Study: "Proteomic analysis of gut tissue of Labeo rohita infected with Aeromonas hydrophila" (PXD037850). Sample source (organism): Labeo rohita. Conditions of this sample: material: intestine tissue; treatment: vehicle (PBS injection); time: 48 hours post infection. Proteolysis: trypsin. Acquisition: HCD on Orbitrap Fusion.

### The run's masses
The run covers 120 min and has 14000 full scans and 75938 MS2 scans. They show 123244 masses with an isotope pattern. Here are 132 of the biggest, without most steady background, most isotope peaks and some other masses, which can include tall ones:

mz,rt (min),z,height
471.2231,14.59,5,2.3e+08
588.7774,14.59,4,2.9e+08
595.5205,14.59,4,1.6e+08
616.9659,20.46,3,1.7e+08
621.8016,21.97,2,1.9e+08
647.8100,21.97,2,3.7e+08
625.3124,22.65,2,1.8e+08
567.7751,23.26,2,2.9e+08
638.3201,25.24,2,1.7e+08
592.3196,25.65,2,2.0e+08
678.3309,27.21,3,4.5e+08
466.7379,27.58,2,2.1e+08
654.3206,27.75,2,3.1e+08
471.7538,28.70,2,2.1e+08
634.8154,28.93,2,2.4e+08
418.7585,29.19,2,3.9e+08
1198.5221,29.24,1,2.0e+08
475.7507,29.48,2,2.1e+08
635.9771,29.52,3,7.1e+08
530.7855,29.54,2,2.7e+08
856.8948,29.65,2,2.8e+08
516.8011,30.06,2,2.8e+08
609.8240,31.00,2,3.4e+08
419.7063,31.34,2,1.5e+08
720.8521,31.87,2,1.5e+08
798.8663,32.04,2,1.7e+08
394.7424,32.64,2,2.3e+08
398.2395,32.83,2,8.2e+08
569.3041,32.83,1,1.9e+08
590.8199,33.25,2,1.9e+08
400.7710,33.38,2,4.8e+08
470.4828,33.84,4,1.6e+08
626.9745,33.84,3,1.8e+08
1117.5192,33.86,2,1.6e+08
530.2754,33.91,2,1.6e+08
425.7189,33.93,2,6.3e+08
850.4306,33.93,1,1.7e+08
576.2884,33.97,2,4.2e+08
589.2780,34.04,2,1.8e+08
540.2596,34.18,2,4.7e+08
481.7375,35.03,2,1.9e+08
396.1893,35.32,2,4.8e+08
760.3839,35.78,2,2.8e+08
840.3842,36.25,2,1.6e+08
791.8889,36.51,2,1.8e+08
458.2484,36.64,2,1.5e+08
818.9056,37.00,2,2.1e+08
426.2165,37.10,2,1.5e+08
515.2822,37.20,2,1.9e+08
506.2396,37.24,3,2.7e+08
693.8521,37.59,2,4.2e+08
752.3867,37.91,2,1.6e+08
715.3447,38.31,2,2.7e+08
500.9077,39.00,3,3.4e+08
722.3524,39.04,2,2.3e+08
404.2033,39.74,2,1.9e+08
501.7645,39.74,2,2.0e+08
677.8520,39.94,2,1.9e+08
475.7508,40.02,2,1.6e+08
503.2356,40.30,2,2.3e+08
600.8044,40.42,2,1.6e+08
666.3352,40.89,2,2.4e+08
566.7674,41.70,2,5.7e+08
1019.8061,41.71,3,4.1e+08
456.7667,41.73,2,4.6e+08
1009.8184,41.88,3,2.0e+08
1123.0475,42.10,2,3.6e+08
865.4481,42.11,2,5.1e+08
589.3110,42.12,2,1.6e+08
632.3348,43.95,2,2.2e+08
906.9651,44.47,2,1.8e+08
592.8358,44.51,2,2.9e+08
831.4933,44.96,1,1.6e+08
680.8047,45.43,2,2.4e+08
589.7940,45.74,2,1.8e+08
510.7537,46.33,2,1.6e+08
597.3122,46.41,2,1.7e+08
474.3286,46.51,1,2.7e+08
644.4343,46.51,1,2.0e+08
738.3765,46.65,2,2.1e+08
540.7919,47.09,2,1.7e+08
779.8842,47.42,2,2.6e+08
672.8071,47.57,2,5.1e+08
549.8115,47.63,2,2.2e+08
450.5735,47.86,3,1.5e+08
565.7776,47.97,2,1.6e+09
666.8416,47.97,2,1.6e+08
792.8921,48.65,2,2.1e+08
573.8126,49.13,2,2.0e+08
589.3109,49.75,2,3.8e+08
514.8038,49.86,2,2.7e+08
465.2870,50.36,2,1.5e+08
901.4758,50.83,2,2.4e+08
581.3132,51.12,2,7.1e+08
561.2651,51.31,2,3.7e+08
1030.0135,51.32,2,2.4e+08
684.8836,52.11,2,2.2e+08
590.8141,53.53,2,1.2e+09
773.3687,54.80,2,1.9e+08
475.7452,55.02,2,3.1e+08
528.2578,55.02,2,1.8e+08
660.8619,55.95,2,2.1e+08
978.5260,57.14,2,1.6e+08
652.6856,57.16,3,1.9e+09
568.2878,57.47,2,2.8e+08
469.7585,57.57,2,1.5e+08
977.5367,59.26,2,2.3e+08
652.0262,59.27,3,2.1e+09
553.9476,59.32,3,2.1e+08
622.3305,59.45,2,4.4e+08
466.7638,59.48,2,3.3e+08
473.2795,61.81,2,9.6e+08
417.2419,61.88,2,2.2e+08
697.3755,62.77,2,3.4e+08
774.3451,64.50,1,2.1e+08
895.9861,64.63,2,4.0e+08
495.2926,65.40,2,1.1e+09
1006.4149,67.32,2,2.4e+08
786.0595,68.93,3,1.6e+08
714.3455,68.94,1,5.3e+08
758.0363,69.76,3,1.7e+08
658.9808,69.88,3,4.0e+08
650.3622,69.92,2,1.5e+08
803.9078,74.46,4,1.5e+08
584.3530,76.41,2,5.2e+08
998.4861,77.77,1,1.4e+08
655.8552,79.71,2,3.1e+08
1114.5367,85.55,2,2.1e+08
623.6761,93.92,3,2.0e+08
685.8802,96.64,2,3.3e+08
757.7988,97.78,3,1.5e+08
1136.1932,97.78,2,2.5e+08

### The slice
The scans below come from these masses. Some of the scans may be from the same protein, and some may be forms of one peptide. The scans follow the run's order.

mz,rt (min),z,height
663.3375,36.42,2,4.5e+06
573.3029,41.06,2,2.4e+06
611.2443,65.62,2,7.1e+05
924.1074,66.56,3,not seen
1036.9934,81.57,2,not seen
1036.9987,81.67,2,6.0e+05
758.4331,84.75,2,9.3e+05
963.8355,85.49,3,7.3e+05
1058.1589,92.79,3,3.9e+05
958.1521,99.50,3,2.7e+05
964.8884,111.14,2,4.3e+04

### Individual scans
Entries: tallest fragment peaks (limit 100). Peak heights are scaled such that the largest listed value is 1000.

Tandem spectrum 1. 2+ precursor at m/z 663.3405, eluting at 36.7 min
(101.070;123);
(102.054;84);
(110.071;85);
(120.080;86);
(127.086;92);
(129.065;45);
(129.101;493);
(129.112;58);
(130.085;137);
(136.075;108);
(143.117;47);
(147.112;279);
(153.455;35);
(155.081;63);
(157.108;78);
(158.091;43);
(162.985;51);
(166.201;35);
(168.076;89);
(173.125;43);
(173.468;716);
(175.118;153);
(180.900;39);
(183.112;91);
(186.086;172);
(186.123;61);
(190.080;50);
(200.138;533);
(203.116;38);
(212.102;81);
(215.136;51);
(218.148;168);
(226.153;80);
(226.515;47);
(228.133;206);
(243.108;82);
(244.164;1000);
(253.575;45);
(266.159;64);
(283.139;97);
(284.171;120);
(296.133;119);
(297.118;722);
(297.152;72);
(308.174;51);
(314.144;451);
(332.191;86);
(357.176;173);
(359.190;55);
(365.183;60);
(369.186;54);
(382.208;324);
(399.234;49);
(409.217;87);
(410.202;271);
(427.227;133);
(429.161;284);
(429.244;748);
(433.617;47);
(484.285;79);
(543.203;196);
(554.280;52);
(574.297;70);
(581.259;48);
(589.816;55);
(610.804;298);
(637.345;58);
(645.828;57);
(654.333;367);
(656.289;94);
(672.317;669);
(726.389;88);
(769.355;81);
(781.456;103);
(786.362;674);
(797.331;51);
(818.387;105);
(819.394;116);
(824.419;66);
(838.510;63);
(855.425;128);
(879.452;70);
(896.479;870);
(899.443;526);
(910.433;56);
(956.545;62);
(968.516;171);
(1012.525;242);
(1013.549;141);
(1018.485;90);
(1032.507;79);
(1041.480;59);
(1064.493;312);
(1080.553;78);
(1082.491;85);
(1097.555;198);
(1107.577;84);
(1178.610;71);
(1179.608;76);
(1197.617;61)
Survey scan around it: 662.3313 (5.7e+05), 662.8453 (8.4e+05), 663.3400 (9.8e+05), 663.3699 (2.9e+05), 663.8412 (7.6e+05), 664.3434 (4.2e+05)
Peak annotations:
- y1 +K, 147.112
- y2 +P, 244.164
- y3 +D, 359.190
- y6 +PSE, 672.317
- y7 +N, 786.362
- y8 +I, 899.443
- y9 +I, 1012.525
- b2 +QG, 186.086
- b3 +Q, 314.144
- b4 +I, 427.227
- y1-H2O, 129.101
- y1-NH3, 130.085
- y2-H2O, 226.153
- b2-H2O, 168.076
- b3-H2O, 296.133
- b3-NH3, 297.118
- b4-H2O, 409.217
- b4-NH3, 410.202
- b10-H2O, 1064.493
- a1, 101.070
- a2, 158.091
- a4, 399.234
- p-H2O++, 654.333
- NP internal, 212.102
- PSED internal, 429.161
- imm. E, 102.054
Peptide: QGQIINPSEDPK - very strong, 99%
Another precursor seems to contribute: NLELENQSLHK, charge 2, m/z 662.85; its peaks: b2 228.133, y2 284.171, b3 357.176, y4 484.285, y6 726.389, y7 855.425, y8 968.516, y9 1097.555

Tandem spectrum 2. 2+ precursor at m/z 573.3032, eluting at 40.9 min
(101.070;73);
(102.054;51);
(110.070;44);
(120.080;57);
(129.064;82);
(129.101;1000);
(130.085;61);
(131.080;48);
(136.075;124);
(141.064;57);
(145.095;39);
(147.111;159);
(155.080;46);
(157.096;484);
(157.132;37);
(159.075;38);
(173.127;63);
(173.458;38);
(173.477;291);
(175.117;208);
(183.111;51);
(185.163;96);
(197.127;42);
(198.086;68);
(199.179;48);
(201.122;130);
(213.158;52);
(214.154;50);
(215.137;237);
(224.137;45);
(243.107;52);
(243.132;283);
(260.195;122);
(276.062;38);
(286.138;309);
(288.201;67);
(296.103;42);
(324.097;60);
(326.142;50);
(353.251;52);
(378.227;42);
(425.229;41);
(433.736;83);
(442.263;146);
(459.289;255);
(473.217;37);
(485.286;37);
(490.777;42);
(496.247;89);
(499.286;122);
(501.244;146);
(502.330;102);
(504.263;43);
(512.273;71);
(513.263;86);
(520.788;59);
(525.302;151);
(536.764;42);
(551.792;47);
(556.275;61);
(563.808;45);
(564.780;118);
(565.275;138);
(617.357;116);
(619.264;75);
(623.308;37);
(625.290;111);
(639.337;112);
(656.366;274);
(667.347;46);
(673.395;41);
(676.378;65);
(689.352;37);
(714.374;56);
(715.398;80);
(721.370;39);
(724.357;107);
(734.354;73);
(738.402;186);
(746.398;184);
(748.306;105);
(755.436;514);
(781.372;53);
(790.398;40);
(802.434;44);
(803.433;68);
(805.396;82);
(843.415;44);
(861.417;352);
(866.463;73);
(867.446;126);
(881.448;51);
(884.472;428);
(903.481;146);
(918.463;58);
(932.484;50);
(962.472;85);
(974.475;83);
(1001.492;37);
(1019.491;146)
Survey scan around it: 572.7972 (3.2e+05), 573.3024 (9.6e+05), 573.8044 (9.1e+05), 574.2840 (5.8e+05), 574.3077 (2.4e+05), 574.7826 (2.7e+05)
Peak annotations: none
Peptide: no reliable match

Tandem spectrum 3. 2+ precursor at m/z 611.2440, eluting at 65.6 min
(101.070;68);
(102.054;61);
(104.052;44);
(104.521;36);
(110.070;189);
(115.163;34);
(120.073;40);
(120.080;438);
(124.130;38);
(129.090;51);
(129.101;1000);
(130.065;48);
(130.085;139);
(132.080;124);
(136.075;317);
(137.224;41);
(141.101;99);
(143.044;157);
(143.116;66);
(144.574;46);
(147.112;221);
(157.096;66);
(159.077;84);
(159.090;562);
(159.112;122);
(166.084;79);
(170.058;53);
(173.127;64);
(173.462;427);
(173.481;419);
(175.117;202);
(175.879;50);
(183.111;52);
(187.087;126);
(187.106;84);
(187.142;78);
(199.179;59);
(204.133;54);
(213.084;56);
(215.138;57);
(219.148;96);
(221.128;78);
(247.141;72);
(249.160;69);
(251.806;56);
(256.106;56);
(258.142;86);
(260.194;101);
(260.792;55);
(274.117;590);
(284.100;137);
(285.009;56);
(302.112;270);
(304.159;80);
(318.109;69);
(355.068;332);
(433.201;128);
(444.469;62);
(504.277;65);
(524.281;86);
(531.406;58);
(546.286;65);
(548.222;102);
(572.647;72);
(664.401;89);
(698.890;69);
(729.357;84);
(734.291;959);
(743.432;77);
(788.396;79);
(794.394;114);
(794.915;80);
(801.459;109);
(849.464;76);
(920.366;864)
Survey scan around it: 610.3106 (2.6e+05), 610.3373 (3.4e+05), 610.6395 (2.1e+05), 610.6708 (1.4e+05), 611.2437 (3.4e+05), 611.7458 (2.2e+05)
Peak annotations:
- y1 +R, 175.117
- y2 +E, 304.159
- y3 +E, 433.201
- y4 +D, 548.222
- y6 +GE, 734.291
- y7 +W, 920.366
- b2 +DW, 302.112
- b2-H2O, 284.100
- a2, 274.117
- imm. E, 102.054
- imm. W, 159.090
Peptide: DWWGEDEER - very strong, 99%

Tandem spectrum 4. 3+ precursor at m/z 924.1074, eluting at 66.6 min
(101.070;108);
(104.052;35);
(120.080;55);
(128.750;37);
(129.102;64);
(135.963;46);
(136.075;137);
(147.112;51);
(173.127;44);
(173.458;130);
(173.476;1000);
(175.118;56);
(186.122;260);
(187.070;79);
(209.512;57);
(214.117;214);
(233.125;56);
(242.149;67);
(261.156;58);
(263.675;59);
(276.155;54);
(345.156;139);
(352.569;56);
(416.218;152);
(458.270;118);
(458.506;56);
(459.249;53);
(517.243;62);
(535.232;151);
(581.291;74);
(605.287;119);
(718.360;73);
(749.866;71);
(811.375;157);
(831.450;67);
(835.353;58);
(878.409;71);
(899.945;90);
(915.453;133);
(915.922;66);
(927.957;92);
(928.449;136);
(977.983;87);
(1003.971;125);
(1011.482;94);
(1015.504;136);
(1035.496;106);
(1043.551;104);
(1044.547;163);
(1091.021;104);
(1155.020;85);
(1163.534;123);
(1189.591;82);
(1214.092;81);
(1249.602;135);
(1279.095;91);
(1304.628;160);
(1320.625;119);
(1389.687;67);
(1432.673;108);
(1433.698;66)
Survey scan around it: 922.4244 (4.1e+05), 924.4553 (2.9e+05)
Peak annotations:
- y1 +R, 175.118
- y4 +GPS, 416.218
- y16++, 899.945
- y17++ +G, 928.449
- y18++ +V, 977.983
- y19++ +D, 1035.496
- y23++, 1279.095
- b2 +NV, 214.117
- b3 +M, 345.156
- b15++, 811.375
- y20-NH3++, 1091.021
- y21-H2O++, 1155.020
- a2, 186.122
- imm. Q, 101.070
- imm. M, 104.052
- imm. Y, 136.075
Peptide: NVMVEQDVGPSVQHTYELVNN[+0.9840]GPSR - moderate, 65% / NVMVEQDVGPSVQ[+0.9840]HTYELVNNGPSR - very weak, 15%
The fragments leave the site open.

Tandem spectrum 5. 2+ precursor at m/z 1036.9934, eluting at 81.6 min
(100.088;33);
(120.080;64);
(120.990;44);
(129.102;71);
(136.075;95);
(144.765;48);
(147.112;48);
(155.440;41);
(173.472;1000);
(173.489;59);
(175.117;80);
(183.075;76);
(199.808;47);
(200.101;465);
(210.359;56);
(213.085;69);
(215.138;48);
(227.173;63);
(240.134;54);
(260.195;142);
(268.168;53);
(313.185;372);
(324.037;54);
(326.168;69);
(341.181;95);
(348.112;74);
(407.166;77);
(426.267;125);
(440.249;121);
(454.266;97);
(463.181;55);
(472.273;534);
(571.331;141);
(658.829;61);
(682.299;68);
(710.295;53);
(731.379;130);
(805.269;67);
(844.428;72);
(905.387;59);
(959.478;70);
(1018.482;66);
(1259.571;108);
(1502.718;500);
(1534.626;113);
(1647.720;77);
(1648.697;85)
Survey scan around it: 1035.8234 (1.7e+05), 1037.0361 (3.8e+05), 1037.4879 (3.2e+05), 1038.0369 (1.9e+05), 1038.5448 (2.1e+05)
Peak annotations:
- y1 +K, 147.112
- y2 +L, 260.195
- y4 +PD, 472.273
- y6 +C[+57.0215]V, 731.379
- y11, 1259.571
- y13 +DC[+57.0215], 1534.626
- y14 +L, 1647.720
- b2 +AQ, 200.101
- b3 +I, 313.185
- b4 +L, 426.267
- y1-H2O, 129.102
- y4-H2O, 454.266
- b2-NH3, 183.075
- PDL internal, 326.168
Peptide: AQILLDC[+57.0215]GEDNIC[+57.0215]VPDLK - strong, 90%

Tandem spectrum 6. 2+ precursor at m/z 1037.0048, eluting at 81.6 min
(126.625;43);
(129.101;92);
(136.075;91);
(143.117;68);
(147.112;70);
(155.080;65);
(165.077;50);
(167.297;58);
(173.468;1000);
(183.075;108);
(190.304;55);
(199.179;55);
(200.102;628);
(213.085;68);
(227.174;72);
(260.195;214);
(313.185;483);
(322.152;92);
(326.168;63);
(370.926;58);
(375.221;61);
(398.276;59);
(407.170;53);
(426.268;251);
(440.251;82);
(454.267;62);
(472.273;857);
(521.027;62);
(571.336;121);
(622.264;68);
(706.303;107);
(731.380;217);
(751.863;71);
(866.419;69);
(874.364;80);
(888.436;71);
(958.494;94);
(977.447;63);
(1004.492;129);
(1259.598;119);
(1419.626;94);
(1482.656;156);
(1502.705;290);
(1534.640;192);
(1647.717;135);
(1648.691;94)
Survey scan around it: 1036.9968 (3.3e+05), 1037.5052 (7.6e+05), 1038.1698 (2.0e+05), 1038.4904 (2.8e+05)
The same precursor as scan 5 and at about the same time. The peaks in common include scan 5's b3, b4, y1, y2, y4, y11, y13 and y14.
Peak annotations:
- y1 +K, 147.112
- y2 +L, 260.195
- y3 +D, 375.221
- y4 +P, 472.273
- y5 +V, 571.336
- y8 +NIC[+57.0215], 958.494
- y11 +GED, 1259.598
- y12 +C[+57.0215], 1419.626
- y13 +D, 1534.640
- y14 +L, 1647.717
- b2 +AQ, 200.102
- b3 +I, 313.185
- b4 +L, 426.268
- y1-H2O, 129.101
- y4-H2O, 454.267
- b2-NH3, 183.075
- a4, 398.276
- IL-CO internal, 199.179
- PD internal, 213.085
- IL internal, 227.174
- PDL internal, 326.168
Peptide: AQILLDC[+57.0215]GEDNIC[+57.0215]VPDLK - very strong, 99%

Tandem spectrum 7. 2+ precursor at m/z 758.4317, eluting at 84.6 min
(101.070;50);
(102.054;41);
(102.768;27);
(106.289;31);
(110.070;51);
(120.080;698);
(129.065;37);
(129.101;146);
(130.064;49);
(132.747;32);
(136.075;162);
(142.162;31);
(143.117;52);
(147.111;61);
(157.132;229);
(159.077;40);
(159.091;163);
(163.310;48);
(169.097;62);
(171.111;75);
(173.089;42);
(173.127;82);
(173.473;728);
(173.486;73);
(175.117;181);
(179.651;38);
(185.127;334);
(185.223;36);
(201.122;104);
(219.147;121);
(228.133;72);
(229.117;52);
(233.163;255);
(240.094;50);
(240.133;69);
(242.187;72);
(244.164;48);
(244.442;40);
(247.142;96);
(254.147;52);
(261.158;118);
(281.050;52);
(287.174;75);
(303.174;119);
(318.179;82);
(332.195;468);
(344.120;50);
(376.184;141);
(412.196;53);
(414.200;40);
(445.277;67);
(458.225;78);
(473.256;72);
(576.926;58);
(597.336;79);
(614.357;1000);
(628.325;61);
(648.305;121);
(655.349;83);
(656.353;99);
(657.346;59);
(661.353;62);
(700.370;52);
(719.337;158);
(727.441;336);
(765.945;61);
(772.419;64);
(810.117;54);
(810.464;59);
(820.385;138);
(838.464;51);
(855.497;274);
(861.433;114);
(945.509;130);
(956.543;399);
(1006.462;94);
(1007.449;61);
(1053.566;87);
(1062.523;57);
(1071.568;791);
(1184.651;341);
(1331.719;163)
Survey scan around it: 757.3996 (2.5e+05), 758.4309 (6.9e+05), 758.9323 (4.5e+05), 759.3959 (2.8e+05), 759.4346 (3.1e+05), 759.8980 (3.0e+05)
Peak annotations:
- y1 +R, 175.117
- y2 +Q, 303.174
- y5 +PTL, 614.357
- y6 +L, 727.441
- y7 +Q, 855.497
- y8 +T, 956.543
- y9 +D, 1071.568
- y10 +L, 1184.651
- y11 +F, 1331.719
- b2 +AL, 185.127
- b3 +F, 332.195
- b4 +L, 445.277
- b6 +DT, 661.353
- y5-NH3, 597.336
- y7-NH3, 838.464
- y9-H2O, 1053.566
- a2, 157.132
- LD-CO internal, 201.122
- LD internal, 229.117
- LF-CO internal, 233.163
- LF internal, 261.158
- FLD internal, 376.184
- imm. Q, 101.070
- imm. F, 120.080
Peptide: ALFLDTQLPTLQR - very strong, 99%

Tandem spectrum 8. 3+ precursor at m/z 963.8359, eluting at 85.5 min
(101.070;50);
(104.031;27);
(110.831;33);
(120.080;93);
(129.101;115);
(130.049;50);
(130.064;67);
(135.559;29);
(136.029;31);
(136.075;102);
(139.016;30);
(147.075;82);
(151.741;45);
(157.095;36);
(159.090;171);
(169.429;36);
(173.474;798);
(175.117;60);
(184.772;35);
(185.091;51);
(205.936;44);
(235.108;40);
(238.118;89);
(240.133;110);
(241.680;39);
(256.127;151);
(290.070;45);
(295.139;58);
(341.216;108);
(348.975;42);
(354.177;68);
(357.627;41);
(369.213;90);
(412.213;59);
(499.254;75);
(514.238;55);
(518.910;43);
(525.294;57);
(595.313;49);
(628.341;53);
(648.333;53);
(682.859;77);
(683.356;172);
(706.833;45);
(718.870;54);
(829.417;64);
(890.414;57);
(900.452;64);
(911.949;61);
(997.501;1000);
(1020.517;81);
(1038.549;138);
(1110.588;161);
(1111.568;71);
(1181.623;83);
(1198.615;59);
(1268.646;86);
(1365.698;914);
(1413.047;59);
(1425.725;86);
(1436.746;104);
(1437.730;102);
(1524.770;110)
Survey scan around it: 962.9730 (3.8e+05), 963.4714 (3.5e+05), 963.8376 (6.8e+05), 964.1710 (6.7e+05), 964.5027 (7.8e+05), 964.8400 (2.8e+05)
Peak annotations:
- y1 +R, 175.117
- y5, 595.313
- y7 +SF, 829.417
- y8 +A, 900.452
- y9 +P, 997.501
- y9++, 499.254
- y10 +L, 1110.588
- y11 +A, 1181.623
- y12 +S, 1268.646
- y13 +P, 1365.698
- y13++, 683.356
- y14 +A, 1436.746
- y14++, 718.870
- b10, 1038.549
- b12++ +WA, 648.333
- b15 +SAA, 1524.770
- b2-H2O, 240.133
- PS-CO internal, 157.095
- PS internal, 185.091
- SF internal, 235.108
- APS-H2O internal, 238.118
- APS internal, 256.127
- QVI internal, 341.216
- PSQV internal, 412.213
- imm. Q, 101.070
- imm. F, 120.080
- imm. Y, 136.075
- imm. W, 159.090
Peptide: EKPSQVIAGQWASAAPSALPASFGYSLR - strong, 90%

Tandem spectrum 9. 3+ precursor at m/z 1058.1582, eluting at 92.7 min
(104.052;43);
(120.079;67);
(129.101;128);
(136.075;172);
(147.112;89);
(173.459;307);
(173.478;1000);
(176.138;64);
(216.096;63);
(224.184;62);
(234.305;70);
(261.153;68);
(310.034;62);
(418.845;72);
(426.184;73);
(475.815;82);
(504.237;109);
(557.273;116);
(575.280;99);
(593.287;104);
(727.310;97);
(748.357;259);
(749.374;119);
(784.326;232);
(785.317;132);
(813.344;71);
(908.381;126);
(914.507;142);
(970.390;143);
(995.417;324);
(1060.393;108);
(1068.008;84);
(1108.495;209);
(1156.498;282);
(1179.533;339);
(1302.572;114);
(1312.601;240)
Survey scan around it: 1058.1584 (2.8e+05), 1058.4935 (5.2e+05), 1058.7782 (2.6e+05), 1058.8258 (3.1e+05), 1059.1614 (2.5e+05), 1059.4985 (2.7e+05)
Peak annotations:
- y1 +K, 147.112
- y2 +N, 261.153
- y5 +GGE, 504.237
- y7 +PF, 748.357
- y8 +C[+57.0215], 908.381
- y9 +S, 995.417
- y10 +I, 1108.495
- y11 +A, 1179.533
- b6, 593.287
- y1-H2O, 129.101
- b6-H2O, 575.280
- imm. F, 120.079
- imm. Y, 136.075
Peptide: FGSSITPLGDLNQDGYNDVAISC[+57.0215]PFGGENK - strong, 90%

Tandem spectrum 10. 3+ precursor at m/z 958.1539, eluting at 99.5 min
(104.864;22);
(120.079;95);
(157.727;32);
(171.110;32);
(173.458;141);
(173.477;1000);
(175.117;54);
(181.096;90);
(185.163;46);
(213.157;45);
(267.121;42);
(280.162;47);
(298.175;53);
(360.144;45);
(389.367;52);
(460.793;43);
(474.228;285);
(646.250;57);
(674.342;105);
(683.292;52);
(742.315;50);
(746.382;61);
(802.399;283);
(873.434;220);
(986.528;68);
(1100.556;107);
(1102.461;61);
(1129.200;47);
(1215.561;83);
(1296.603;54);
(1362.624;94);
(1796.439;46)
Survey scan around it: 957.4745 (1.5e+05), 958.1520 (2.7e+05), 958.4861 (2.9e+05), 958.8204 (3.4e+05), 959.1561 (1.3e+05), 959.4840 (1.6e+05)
Peak annotations:
- y1 +R, 175.117
- y4 +PSD, 474.228
- y6 +SI, 674.342
- y8 +GA, 802.399
- y9 +A, 873.434
- y10 +L, 986.528
- y11 +N, 1100.556
- b2 +VI, 213.157
- b10, 1102.461
- b11 +I, 1215.561
- b12 +F, 1362.624
- y3-NH3, 360.144
- a2, 185.163
- PTV-H2O internal, 280.162
- PTV internal, 298.175
- imm. F, 120.079
Peptide: VIDEPTSNMDIFPTVLNLAGASIPSDR - strong, 90%

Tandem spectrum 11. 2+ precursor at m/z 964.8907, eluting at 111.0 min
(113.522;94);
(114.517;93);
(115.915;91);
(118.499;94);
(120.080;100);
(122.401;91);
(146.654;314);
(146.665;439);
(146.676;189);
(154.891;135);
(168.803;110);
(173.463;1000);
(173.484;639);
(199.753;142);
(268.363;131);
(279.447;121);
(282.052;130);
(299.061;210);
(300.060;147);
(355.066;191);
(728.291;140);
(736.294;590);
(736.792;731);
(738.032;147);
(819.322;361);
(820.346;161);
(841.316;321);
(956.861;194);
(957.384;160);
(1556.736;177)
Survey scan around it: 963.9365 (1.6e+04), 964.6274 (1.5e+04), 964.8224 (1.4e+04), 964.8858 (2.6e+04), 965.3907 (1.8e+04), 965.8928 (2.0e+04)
Peak annotations: none
Peptide: unknown

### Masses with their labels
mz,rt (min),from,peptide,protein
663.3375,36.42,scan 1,QGQIINPSEDPK,2-oxoisovalerate dehydrogenase subunit alpha (A0A498LC60)
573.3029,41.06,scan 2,unknown,-
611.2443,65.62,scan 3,DWWGEDEER,2-oxoisovalerate dehydrogenase subunit alpha (A0A498LC60)
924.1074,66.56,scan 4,NVMVEQDVGPSVQHTYELVNN[+0.9840]GPSR (site uncertain),Integrin alpha-5-like protein (A0A498LIQ6)
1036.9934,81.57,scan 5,AQILLDC[+57.0215]GEDNIC[+57.0215]VPDLK,Integrin alpha-5-like protein (A0A498LIQ6)
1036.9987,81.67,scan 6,AQILLDC[+57.0215]GEDNIC[+57.0215]VPDLK,Integrin alpha-5-like protein (A0A498LIQ6)
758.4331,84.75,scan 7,ALFLDTQLPTLQR,Integrin alpha-5-like protein (A0A498LIQ6)
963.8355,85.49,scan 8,EKPSQVIAGQWASAAPSALPASFGYSLR,Integrin alpha-5-like protein (A0A498LIQ6)
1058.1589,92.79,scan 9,FGSSITPLGDLNQDGYNDVAISC[+57.0215]PFGGENK,Integrin alpha-5-like protein (A0A498LIQ6)
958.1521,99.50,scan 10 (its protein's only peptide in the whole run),VIDEPTSNMDIFPTVLNLAGASIPSDR,Steryl-sulfatase isoform X1 (A0A498L8T2) (rests on one peptide)
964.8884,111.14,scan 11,unknown,-

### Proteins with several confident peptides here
- Scans 1 and 3: 2 peptides of 2-oxoisovalerate dehydrogenase subunit alpha (ROHU_034747, A0A498LC60). These scans cover residues 86-97 and 373-381 of its 446 residues.
- Scans 4, 5, 6, 7, 8 and 9: 5 peptides of Integrin alpha-5-like protein (ROHU_033381, A0A498LIQ6). These scans cover residues 334-363, 379-406, 511-523, 589-606 and 764-788 of its 1008 residues.